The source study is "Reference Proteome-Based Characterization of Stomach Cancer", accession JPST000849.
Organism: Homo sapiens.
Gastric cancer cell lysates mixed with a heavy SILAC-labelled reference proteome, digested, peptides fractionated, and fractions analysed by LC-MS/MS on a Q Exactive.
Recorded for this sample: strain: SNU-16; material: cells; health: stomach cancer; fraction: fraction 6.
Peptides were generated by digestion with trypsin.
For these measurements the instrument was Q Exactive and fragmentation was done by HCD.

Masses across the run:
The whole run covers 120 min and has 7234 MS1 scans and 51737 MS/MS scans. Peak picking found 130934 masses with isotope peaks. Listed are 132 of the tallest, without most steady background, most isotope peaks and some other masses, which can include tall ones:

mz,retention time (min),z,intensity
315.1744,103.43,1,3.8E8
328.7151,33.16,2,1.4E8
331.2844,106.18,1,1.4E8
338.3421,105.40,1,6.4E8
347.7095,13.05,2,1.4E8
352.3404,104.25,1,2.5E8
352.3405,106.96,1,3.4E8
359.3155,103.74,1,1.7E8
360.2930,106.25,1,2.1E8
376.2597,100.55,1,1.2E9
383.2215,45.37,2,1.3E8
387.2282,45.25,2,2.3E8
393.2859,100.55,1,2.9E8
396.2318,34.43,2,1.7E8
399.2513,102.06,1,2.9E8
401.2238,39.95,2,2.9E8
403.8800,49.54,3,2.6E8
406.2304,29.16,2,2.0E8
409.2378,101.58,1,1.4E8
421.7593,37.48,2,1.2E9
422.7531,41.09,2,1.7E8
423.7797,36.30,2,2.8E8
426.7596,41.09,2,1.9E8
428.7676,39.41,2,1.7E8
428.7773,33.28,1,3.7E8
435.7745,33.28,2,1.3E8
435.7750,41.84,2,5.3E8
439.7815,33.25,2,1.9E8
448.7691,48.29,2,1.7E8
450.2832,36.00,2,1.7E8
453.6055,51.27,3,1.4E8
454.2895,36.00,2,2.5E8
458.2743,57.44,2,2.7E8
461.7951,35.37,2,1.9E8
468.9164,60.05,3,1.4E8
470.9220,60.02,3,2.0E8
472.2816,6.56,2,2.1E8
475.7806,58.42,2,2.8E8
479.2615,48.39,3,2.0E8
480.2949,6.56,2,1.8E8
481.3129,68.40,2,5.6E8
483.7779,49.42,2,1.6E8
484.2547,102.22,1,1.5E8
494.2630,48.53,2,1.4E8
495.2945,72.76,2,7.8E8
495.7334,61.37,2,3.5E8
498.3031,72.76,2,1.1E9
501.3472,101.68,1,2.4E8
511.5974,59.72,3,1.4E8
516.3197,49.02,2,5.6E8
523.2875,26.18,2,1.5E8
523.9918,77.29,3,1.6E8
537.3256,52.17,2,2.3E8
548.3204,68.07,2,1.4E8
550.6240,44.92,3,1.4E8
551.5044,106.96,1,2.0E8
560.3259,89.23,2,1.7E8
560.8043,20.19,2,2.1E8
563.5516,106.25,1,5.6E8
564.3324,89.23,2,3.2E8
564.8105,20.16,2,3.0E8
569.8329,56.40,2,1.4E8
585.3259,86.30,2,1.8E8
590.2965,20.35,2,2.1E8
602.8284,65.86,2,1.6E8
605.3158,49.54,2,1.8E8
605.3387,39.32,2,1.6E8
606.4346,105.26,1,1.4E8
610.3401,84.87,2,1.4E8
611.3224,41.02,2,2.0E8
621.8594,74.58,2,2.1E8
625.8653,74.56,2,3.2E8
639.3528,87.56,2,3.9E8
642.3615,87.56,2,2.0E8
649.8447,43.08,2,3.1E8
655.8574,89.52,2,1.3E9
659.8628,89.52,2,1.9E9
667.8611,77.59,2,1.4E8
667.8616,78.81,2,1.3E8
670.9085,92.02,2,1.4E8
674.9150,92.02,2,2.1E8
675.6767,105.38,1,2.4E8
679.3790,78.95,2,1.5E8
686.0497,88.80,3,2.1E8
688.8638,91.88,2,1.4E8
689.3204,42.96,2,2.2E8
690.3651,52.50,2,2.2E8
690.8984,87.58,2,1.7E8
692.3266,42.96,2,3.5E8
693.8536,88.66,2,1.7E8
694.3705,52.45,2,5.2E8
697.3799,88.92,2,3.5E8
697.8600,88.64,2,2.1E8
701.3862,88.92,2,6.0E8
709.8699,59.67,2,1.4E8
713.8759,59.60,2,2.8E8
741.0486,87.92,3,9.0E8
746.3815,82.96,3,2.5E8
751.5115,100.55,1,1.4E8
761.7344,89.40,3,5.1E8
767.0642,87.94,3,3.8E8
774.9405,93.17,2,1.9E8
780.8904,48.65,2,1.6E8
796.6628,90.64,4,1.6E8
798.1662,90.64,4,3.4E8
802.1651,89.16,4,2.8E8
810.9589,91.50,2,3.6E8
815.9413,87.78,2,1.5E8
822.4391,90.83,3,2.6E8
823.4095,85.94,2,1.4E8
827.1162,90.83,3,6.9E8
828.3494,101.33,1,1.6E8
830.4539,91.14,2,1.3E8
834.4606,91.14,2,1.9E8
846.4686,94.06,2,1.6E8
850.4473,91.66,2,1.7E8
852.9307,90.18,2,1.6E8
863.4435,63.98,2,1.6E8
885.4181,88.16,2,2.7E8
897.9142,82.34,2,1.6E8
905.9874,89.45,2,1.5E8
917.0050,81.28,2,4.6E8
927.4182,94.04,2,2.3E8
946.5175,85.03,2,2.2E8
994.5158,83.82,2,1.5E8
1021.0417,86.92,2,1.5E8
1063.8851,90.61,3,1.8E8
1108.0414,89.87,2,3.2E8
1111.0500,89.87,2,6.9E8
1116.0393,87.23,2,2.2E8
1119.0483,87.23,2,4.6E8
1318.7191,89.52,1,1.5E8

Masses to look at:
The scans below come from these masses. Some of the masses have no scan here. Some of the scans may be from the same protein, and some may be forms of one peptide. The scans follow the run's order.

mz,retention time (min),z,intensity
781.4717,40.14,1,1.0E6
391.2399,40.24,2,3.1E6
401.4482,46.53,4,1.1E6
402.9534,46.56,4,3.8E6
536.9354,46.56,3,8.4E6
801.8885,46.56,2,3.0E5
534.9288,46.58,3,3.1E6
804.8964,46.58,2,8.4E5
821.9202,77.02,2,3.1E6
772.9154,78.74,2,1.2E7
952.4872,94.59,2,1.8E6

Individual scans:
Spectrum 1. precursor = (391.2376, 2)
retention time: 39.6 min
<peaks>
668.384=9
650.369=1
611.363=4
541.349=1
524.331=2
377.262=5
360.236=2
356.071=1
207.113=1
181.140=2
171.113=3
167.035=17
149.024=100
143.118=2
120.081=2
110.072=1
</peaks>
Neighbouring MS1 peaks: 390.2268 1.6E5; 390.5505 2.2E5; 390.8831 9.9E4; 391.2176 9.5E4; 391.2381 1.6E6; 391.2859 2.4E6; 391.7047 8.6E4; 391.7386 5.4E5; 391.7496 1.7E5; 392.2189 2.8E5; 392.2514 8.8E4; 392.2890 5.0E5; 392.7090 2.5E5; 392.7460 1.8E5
Proposed sequence: LGSFPVR(+6)
Match confidence: high
Other possibilities: none close
From: Nuclear pore complex protein Nup133 (NUP133, Q8WUM0)
Fragment matches: {"668.384": "y_6", "377.262": "y_3", "611.363": "y_5", "171.113": "b_2", "181.140": "y_1", "120.081": "imm. F", "360.236": "y_3-NH3", "143.118": "a_2", "524.331": "y_4", "650.369": "y_6-H2O"}

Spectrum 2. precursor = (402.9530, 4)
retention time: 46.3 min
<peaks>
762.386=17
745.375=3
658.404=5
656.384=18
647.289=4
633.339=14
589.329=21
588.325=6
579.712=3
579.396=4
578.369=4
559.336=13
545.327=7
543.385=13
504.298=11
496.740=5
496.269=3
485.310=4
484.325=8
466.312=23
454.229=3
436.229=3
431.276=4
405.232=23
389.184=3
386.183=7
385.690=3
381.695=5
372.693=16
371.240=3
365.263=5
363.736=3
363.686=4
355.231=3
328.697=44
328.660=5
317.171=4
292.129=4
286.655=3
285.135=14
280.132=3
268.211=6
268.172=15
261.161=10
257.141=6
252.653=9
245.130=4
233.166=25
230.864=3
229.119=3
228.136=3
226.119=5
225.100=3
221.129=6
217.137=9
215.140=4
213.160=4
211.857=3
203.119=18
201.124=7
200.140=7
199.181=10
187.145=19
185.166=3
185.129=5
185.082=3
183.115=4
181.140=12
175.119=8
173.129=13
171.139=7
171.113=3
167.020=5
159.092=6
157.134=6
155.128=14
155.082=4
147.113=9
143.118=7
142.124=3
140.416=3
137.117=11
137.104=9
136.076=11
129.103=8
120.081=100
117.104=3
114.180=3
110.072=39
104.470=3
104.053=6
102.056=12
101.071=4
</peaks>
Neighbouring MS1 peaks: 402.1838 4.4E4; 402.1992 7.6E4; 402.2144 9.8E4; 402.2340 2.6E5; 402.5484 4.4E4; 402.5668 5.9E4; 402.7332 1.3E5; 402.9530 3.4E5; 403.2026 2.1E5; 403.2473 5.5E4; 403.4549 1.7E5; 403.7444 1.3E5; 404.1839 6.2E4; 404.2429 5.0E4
Proposed sequence: TFHFNTVEEVHSR(+6)
Match confidence: high
Other possibilities: none close
From: Leukocyte elastase inhibitor (SERPINB1, P30740)
Fragment matches: {"120.081": "imm. F", "110.072": "imm. H", "405.232": "y_3", "203.119": "y_3^2", "762.386": "y_6", "372.693": "y_6-H2O^2", "268.172": "y_2", "633.339": "y_5", "102.056": "imm. E", "181.140": "y_1", "504.298": "y_4", "252.653": "y_4^2", "386.183": "b_3", "221.129": "a_2", "381.695": "y_6^2", "647.289": "b_5", "317.171": "y_5^2", "454.229": "y_11^3", "745.375": "y_12-H2O^2"}

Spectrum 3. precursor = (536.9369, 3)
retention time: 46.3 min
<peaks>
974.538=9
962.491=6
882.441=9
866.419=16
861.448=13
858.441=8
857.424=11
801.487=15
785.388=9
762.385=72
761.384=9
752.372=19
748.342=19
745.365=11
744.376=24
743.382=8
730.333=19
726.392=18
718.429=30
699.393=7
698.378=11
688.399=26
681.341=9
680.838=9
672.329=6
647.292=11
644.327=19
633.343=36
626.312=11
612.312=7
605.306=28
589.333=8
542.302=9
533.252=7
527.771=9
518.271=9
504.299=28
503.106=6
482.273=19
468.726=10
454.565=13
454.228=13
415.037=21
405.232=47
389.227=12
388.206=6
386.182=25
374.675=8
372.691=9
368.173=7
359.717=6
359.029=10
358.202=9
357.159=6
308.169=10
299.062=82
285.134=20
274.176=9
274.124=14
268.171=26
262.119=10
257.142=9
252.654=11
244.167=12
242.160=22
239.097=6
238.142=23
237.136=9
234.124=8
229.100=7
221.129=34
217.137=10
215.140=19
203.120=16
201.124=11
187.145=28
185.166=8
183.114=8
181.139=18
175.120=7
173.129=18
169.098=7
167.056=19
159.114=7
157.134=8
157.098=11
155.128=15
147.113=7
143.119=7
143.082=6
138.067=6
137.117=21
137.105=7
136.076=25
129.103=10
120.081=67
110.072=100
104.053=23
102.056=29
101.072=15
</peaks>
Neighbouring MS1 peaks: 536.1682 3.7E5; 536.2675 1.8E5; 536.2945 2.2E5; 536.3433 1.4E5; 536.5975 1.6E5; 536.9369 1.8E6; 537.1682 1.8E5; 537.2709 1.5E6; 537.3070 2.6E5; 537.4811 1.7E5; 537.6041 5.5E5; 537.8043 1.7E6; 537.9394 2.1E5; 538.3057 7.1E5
The same neutral mass as scan 2, in a different charge state and at about the same time. Recurring here: scan 2's y_2, y_3, y_3^2, y_4, y_4^2, y_5, y_6 and y_11^3.
Proposed sequence: TFHFNTVEEVHSR(+6)
Match confidence: high
Other possibilities: none close
From: Leukocyte elastase inhibitor (SERPINB1, P30740)
Fragment matches: {"110.072": "imm. H", "762.385": "y_6", "120.081": "imm. F", "405.232": "y_3", "633.343": "y_5", "221.129": "a_2", "102.056": "imm. E", "504.299": "y_4", "268.171": "y_2", "386.182": "b_3", "744.376": "y_6-H2O", "730.333": "b_6-H2O", "748.342": "b_6", "181.139": "y_1", "203.120": "y_3^2", "861.448": "y_7", "454.565": "y_11^3 13C", "454.228": "y_11^3", "252.654": "y_4^2", "647.292": "b_5", "745.365": "y_6-NH3", "308.169": "y_5-H2O^2", "372.691": "y_6-H2O^2", "681.341": "y_11^2 13C", "680.838": "y_11^2", "374.675": "b_6^2", "612.312": "y_10^2", "533.252": "b_4", "368.173": "b_3-H2O", "962.491": "y_8", "388.206": "y_3-NH3", "672.329": "y_11-NH3^2"}

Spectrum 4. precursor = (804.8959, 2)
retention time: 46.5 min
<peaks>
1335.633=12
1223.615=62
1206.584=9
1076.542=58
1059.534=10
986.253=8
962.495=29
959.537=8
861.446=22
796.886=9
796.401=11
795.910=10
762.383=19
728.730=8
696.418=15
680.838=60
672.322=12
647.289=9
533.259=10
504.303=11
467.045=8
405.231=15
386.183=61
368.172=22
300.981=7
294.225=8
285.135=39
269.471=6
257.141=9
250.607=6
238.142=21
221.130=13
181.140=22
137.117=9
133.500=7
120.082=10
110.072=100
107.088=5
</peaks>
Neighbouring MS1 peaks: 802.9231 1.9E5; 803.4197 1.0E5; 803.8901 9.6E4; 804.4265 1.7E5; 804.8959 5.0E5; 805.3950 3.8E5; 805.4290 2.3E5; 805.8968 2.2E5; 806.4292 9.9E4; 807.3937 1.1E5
The same neutral mass as scan 2, at another charge and at about the same time. The peaks in common include that scan's b_3, b_5, y_1, y_3, y_4 and y_6.
Proposed sequence: TFHFNTVEEVHSR(+6)
Match confidence: high
Other possibilities: none close
From: Leukocyte elastase inhibitor (SERPINB1, P30740)
Fragment matches: {"110.072": "imm. H", "1223.615": "y_10", "386.183": "b_3", "680.838": "y_11^2", "1076.542": "y_9", "285.135": "internal FH", "962.495": "y_8", "368.172": "b_3-H2O", "861.446": "y_7", "181.140": "y_1", "762.383": "y_6", "405.231": "y_3", "221.130": "a_2", "672.322": "y_11-NH3^2", "504.303": "y_4", "533.259": "b_4", "120.082": "imm. F", "1059.534": "y_9-NH3", "1206.584": "y_10-NH3", "257.141": "internal FH-CO", "647.289": "b_5"}

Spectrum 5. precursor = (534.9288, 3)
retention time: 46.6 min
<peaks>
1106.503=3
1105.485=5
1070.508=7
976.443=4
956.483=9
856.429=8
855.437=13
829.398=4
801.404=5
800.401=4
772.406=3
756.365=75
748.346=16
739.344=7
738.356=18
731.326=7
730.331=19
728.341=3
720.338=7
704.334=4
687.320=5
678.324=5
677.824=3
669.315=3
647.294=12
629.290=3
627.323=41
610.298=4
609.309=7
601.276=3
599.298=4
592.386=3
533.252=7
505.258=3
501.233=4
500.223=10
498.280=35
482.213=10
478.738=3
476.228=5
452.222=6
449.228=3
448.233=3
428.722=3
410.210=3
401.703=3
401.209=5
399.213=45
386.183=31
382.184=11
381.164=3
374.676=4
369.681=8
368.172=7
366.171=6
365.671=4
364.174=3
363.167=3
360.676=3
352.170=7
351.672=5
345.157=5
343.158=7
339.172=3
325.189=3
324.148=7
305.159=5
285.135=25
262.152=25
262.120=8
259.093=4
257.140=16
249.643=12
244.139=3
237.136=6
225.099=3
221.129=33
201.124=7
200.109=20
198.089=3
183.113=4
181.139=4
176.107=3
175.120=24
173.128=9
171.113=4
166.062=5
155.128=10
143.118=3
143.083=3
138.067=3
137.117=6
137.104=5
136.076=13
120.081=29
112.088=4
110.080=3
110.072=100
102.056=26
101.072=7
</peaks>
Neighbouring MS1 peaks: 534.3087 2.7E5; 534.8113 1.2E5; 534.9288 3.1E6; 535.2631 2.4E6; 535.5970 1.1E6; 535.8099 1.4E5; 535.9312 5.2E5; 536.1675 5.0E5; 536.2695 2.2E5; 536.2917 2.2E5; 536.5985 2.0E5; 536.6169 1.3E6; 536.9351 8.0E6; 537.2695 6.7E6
Against scan 4, this peptide measures about 6.01 Da lighter. Shared peaks include that scan's b_3, b_4 and b_5. Moved by the same mass: scan 4's y_3 to 399.213, y_4 to 498.280, y_6 to 756.365, y_7 to 855.437, y_8 to 956.483.
Proposed sequence: TFHFNTVEEVHSR
Match confidence: high
Other possibilities: none close
From: Leukocyte elastase inhibitor (SERPINB1, P30740)
Fragment matches: {"110.072": "imm. H", "756.365": "y_6", "399.213": "y_3", "627.323": "y_5", "498.280": "y_4", "221.129": "a_2", "386.183": "b_3", "120.081": "imm. F", "102.056": "imm. E", "285.135": "internal FH", "262.152": "y_2", "175.120": "y_1", "200.109": "y_3^2", "730.331": "b_6-H2O", "738.356": "y_6-H2O", "748.346": "b_6", "257.140": "internal FH-CO", "855.437": "y_7", "647.294": "b_5", "249.643": "y_4^2", "382.184": "y_3-NH3", "500.223": "internal HFNT", "956.483": "y_8", "173.128": "internal TV-CO", "262.120": "internal FN", "369.681": "y_6-H2O^2", "739.344": "y_6-NH3", "368.172": "b_3-H2O", "609.309": "y_10^2", "1070.508": "y_9", "324.148": "b_5^2", "731.326": "b_6-NH3", "201.124": "internal TV", "533.252": "b_4", "237.136": "internal VH", "452.222": "y_11^3", "305.159": "y_5-H2O^2", "1105.485": "b_9", "345.157": "internal FNT-H2O", "374.676": "b_6^2", "259.093": "internal EE", "610.298": "y_5-NH3", "183.113": "internal TV-H2O", "976.443": "b_8", "829.398": "b_7-H2O", "365.671": "b_6-H2O^2", "112.088": "imm. R-NH3", "629.290": "b_5-H2O", "225.099": "internal HS", "677.824": "y_11^2", "669.315": "y_11-NH3^2", "244.139": "y_2-H2O", "505.258": "a_4", "478.738": "y_8^2", "363.167": "internal FNT"}

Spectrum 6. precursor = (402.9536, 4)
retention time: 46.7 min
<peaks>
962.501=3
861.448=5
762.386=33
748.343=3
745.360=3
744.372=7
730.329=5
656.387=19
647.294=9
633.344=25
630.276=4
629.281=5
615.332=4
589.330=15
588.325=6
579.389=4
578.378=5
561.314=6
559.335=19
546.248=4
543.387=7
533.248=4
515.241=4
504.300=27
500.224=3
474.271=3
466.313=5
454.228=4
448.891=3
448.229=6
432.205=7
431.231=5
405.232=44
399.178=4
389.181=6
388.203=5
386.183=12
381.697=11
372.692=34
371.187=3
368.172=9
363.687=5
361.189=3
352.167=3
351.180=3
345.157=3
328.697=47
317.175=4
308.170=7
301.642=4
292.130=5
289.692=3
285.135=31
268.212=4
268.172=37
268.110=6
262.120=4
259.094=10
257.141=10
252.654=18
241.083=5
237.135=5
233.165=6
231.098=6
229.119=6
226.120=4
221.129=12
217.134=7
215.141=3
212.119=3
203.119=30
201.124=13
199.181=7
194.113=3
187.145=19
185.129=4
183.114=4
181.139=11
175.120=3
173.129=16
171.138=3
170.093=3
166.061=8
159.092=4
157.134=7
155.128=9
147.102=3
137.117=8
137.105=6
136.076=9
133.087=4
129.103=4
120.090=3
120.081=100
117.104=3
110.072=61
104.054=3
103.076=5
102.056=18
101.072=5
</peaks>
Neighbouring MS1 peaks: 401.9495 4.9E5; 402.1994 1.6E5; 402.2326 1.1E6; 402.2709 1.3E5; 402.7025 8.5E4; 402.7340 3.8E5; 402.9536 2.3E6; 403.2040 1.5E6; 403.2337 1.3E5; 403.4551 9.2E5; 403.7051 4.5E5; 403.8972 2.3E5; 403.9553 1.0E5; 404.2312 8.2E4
Same precursor as scan 2 and at about the same time. Shared peaks include scan 2's y_3^2, y_4, y_4^2, y_5, y_5^2, y_6, y_6^2 and y_11^3.
Proposed sequence: TFHFNTVEEVHSR(+6)
Match confidence: high
Other possibilities: none close
From: Leukocyte elastase inhibitor (SERPINB1, P30740)
Fragment matches: {"120.081": "imm. F", "110.072": "imm. H", "405.232": "y_3", "268.172": "y_2", "372.692": "y_6-H2O^2", "762.386": "y_6", "285.135": "internal FH", "203.119": "y_3^2", "504.300": "y_4", "633.344": "y_5", "102.056": "imm. E", "252.654": "y_4^2", "173.129": "internal TV-CO", "201.124": "internal TV", "221.129": "a_2", "386.183": "b_3", "181.139": "y_1", "381.697": "y_6^2", "257.141": "internal FH-CO", "259.094": "internal EE", "368.172": "b_3-H2O", "647.294": "b_5", "308.170": "y_5-H2O^2", "432.205": "internal FHF", "744.372": "y_6-H2O", "231.098": "internal EE-CO", "229.119": "internal VE", "241.083": "internal EE-H2O", "861.448": "y_7", "629.281": "b_5-H2O", "730.329": "b_6-H2O", "237.135": "internal VH", "431.231": "y_7^2", "388.203": "y_3-NH3", "454.228": "y_11^3", "262.120": "internal FN", "183.114": "internal TV-H2O", "317.175": "y_5^2", "615.332": "y_5-H2O", "399.178": "internal HFN", "546.248": "internal FHFN", "515.241": "b_4-H2O", "533.248": "b_4", "745.360": "y_6-NH3", "500.224": "internal HFNT", "194.113": "y_3-H2O^2", "748.343": "b_6", "962.501": "y_8"}

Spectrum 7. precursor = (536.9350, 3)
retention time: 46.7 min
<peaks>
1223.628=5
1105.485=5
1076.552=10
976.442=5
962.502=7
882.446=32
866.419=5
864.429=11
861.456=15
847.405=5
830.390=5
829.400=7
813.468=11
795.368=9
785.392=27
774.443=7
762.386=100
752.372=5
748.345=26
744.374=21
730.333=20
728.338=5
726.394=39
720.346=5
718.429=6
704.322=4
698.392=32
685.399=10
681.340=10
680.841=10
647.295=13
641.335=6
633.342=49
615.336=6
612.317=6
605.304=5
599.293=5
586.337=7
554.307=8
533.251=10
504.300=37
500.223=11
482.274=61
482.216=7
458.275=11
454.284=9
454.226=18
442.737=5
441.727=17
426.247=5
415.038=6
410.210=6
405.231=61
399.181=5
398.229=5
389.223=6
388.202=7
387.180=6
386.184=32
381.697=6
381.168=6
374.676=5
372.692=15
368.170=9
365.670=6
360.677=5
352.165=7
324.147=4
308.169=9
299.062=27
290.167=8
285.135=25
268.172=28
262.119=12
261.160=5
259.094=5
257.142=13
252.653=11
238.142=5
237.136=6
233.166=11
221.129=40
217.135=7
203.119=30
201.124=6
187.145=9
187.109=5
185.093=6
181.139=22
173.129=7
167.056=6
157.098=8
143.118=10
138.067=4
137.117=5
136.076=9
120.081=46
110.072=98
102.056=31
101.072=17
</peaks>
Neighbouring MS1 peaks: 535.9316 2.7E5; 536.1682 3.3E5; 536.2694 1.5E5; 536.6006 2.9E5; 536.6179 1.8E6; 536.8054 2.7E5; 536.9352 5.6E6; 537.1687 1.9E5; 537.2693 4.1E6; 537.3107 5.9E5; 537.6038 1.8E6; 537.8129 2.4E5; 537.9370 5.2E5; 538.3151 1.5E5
The same neutral mass as scan 2, in a different charge state and at about the same time. Shared peaks include that scan's y_3, y_3^2, y_4, y_4^2, y_5, y_6, y_6^2 and y_11^3.
Proposed sequence: TFHFNTVEEVHSR(+6)
Match confidence: high
Other possibilities: none close
From: Leukocyte elastase inhibitor (SERPINB1, P30740)
Fragment matches: {"762.386": "y_6", "110.072": "imm. H", "405.231": "y_3", "633.342": "y_5", "120.081": "imm. F", "221.129": "a_2", "504.300": "y_4", "386.184": "b_3", "102.056": "imm. E", "203.119": "y_3^2", "268.172": "y_2", "748.345": "b_6", "285.135": "internal FH", "181.139": "y_1", "744.374": "y_6-H2O", "730.333": "b_6-H2O", "454.226": "y_11^3", "861.456": "y_7", "372.692": "y_6-H2O^2", "647.295": "b_5", "257.142": "internal FH-CO", "262.119": "internal FN", "252.653": "y_4^2", "500.223": "internal HFNT", "1076.552": "y_9", "533.251": "b_4", "681.340": "y_11^2 13C", "680.841": "y_11^2", "308.169": "y_5-H2O^2", "368.170": "b_3-H2O", "388.202": "y_3-NH3", "962.502": "y_8", "829.400": "b_7-H2O", "173.129": "internal TV-CO", "615.336": "y_5-H2O", "365.670": "b_6-H2O^2", "237.136": "internal VH", "612.317": "y_10^2", "201.124": "internal TV", "381.697": "y_6^2", "374.676": "b_6^2", "830.390": "b_7-NH3", "847.405": "b_7", "720.346": "a_6", "259.094": "internal EE", "399.181": "internal HFN", "324.147": "b_5^2"}

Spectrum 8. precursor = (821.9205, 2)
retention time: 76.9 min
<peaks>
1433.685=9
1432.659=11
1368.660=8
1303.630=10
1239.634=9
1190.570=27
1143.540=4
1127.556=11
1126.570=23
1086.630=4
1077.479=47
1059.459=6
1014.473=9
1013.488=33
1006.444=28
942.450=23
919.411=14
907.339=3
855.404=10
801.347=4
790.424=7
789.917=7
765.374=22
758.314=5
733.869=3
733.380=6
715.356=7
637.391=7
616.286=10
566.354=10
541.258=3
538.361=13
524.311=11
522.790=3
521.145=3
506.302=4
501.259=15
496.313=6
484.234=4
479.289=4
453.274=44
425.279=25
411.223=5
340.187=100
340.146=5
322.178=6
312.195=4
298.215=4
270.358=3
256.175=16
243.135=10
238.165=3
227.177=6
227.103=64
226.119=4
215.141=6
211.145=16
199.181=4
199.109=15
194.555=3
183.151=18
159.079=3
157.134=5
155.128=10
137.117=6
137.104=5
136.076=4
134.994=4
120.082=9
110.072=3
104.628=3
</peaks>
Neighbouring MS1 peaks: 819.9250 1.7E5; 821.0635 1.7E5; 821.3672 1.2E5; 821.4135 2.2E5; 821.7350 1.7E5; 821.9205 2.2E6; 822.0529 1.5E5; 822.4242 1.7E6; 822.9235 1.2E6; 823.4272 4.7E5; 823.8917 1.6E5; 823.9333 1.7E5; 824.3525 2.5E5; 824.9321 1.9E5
Proposed sequence: IPELLASGM(ox)VDNMTK(+8)
Match confidence: high
Other possibilities: none close
From: Leukocyte elastase inhibitor (SERPINB1, P30740)
Fragment matches: {"340.187": "b_3", "227.103": "internal PE", "1077.479": "y_10", "453.274": "b_4", "1013.488": "y_10-CH4SO", "1006.444": "y_9", "1190.570": "y_11", "425.279": "a_4", "1126.570": "y_11-CH4SO", "942.450": "y_9-CH4SO", "765.374": "y_14^2", "183.151": "a_2", "211.145": "b_2", "256.175": "y_2", "199.109": "internal PE-CO", "501.259": "y_4", "919.411": "y_8", "538.361": "a_5", "524.311": "internal PELLA", "155.128": "y_1", "566.354": "b_5", "616.286": "y_5", "243.135": "internal EL", "790.424": "precursor-CH4SO^2 13C", "715.356": "y_6", "789.917": "precursor-CH4SO^2", "637.391": "b_6", "215.141": "internal EL-CO", "227.177": "internal LL", "733.380": "y_14-CH4SO^2", "1059.459": "y_10-H2O", "137.117": "y_1-H2O", "322.178": "b_3-H2O", "484.234": "y_4-NH3", "298.215": "internal LLA", "312.195": "a_3", "199.181": "internal LL-CO", "238.165": "y_2-H2O"}

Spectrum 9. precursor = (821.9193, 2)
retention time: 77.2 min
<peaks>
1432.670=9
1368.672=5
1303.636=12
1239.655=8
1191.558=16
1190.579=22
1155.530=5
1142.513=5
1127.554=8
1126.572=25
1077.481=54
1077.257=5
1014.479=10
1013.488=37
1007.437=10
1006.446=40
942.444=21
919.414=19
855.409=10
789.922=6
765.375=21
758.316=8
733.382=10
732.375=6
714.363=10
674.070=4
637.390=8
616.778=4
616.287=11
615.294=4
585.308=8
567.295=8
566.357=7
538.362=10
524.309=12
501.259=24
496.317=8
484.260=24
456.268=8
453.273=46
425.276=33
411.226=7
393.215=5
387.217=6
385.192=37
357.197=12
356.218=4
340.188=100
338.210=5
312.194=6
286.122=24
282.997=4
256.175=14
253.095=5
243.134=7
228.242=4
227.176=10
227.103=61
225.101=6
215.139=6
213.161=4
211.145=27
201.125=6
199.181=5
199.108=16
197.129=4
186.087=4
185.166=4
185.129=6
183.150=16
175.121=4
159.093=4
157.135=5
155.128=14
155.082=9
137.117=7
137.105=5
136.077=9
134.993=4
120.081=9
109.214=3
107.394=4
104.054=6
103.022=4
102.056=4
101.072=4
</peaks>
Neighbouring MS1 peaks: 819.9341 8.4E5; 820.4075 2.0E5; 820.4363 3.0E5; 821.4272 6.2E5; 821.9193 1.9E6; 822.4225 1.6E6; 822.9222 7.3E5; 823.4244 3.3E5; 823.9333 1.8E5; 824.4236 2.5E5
Same precursor as scan 8 and at about the same time. Recurring here: scan 8's y_2, y_4, y_5, y_8, y_9, y_10, y_11 and y_14^2.
Proposed sequence: IPELLASGM(ox)VDNMTK(+8)
Match confidence: high
Other possibilities: none close
From: Leukocyte elastase inhibitor (SERPINB1, P30740)
Fragment matches: {"340.188": "b_3", "227.103": "internal PE", "1077.481": "y_10", "453.273": "b_4", "1006.446": "y_9", "1013.488": "y_10-CH4SO", "425.276": "a_4", "211.145": "b_2", "1126.572": "y_11-CH4SO", "501.259": "y_4", "1190.579": "y_11", "765.375": "y_14^2", "942.444": "y_9-CH4SO", "919.414": "y_8", "183.150": "a_2", "199.108": "internal PE-CO", "155.128": "y_1", "256.175": "y_2", "524.309": "internal PELLA", "1303.636": "y_12", "616.287": "y_5", "538.362": "a_5", "855.409": "y_8-CH4SO", "227.176": "internal LL", "733.382": "y_14-CH4SO^2", "1239.655": "y_12-CH4SO", "637.390": "b_6", "566.357": "b_5", "243.134": "internal EL", "137.117": "y_1-H2O", "312.194": "a_3", "387.217": "y_3", "185.129": "internal LA", "789.922": "precursor-CH4SO^2", "104.054": "imm. M", "215.139": "internal EL-CO", "157.135": "internal LA-CO", "199.181": "internal LL-CO", "338.210": "internal ELL-H2O", "102.056": "imm. E", "356.218": "internal ELL"}

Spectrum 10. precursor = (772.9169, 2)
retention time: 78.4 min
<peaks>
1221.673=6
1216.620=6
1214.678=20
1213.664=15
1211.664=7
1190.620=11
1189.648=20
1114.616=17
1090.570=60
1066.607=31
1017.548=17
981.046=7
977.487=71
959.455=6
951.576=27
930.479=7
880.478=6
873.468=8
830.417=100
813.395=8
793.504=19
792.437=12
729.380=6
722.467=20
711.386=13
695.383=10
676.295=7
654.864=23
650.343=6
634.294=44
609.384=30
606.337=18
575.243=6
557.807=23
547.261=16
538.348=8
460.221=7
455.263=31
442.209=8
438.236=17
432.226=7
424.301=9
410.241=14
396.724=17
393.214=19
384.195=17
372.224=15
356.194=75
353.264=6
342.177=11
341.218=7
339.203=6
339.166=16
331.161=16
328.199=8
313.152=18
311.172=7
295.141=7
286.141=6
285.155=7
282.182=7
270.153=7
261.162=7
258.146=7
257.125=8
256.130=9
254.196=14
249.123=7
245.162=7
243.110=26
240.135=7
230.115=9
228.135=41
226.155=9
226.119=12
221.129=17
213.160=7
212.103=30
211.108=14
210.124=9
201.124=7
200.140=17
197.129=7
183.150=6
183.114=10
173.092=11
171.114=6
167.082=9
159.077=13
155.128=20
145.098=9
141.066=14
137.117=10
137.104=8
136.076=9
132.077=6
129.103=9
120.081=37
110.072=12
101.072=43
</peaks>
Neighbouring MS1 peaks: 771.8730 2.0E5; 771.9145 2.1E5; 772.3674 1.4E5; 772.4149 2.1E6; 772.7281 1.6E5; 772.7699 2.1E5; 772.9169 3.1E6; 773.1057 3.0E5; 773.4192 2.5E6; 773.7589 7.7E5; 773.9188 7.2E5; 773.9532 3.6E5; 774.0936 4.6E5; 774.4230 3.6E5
Proposed sequence: LNQVIFPVSYNDK(+8)
Match confidence: high
Other possibilities: none close
From: N-alpha-acetyltransferase 50 (NAA50, Q9GZZ1)
Fragment matches: {"830.417": "y_7", "356.194": "b_3", "977.487": "y_8", "1090.570": "y_9", "634.294": "y_5", "101.072": "imm. Q", "228.135": "b_2", "120.081": "imm. F", "455.263": "b_4", "243.110": "internal NQ", "155.128": "y_1", "1189.648": "y_10", "200.140": "a_2", "384.195": "y_3", "438.236": "b_4-NH3", "547.261": "y_4", "339.166": "b_3-NH3", "211.108": "b_2-NH3", "342.177": "internal NQV", "137.117": "y_1-H2O", "136.076": "imm. Y", "210.124": "b_2-H2O", "813.395": "y_7-NH3", "328.199": "a_3", "676.295": "internal PVSYND", "197.129": "internal PV", "341.218": "internal QVI", "261.162": "internal IF", "270.153": "y_2", "213.160": "internal VI", "650.343": "y_11-H2O^2"}

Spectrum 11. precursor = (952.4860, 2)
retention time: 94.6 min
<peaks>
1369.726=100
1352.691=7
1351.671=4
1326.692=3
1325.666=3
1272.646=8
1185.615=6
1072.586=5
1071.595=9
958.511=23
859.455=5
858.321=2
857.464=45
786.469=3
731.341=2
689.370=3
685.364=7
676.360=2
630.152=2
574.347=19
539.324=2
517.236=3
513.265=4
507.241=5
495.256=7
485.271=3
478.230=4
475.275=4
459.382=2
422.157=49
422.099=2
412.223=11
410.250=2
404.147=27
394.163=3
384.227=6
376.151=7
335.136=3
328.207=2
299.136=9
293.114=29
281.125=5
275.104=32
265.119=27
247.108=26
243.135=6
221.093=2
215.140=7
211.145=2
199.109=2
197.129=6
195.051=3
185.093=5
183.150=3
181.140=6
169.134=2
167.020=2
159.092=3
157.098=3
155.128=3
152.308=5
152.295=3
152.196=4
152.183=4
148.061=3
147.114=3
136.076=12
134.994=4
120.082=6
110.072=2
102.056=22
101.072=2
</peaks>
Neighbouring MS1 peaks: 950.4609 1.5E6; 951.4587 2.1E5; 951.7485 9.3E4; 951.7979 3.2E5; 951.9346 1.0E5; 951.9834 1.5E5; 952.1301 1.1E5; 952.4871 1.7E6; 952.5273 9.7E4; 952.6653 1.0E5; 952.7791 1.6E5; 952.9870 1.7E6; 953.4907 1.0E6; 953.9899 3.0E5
Proposed sequence: EYEIPSNLTPADVFFR(+6)
Match confidence: high
Other possibilities: none close
From: Nuclear pore complex protein Nup133 (NUP133, Q8WUM0)
Fragment matches: {"1369.726": "y_12", "422.157": "b_3", "857.464": "y_7", "275.104": "b_2-H2O", "293.114": "b_2", "265.119": "a_2", "404.147": "b_3-H2O", "958.511": "y_8", "102.056": "a_1", "574.347": "y_4", "136.076": "imm. Y", "412.223": "internal IPSN", "299.136": "internal PSN", "1071.595": "y_9", "1352.691": "y_12-NH3", "685.364": "y_12^2", "215.140": "internal LT", "181.140": "y_1", "243.135": "internal EI", "197.129": "internal LT-H2O", "120.082": "imm. F", "185.093": "internal PS", "281.125": "internal PSN-H2O", "475.275": "y_3", "513.265": "internal PSNLT", "394.163": "a_3", "689.370": "y_5", "157.098": "internal PS-CO", "183.150": "internal IP-CO", "517.236": "b_4-H2O", "199.109": "internal TP", "328.207": "y_2", "676.360": "y_12-H2O^2", "211.145": "internal IP"}

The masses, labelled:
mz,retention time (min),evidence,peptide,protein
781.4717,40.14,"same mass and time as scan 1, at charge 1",LGSFPVR(+6),NUP133
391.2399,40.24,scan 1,LGSFPVR(+6),NUP133
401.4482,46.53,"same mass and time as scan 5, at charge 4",TFHFNTVEEVHSR,SERPINB1
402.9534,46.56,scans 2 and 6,TFHFNTVEEVHSR(+6),SERPINB1
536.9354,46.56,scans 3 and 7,TFHFNTVEEVHSR(+6),SERPINB1
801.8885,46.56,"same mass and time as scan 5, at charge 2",TFHFNTVEEVHSR,SERPINB1
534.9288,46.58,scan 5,TFHFNTVEEVHSR,SERPINB1
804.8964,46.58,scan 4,TFHFNTVEEVHSR(+6),SERPINB1
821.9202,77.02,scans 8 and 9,IPELLASGM(ox)VDNMTK(+8),SERPINB1
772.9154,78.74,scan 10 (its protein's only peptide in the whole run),LNQVIFPVSYNDK(+8),NAA50 (rests on one peptide)
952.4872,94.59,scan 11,EYEIPSNLTPADVFFR(+6),NUP133

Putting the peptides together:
- Scans 1 and 11: 2 peptides of Nuclear pore complex protein Nup133 (NUP133, Q8WUM0). These scans cover residues 624-630 and 676-691 of its 1156 residues.
- Scans 2, 3, 4, 5, 6, 7, 8 and 9: 2 peptides of Leukocyte elastase inhibitor (SERPINB1, P30740). These scans cover residues 57-69 and 144-158 of its 379 residues.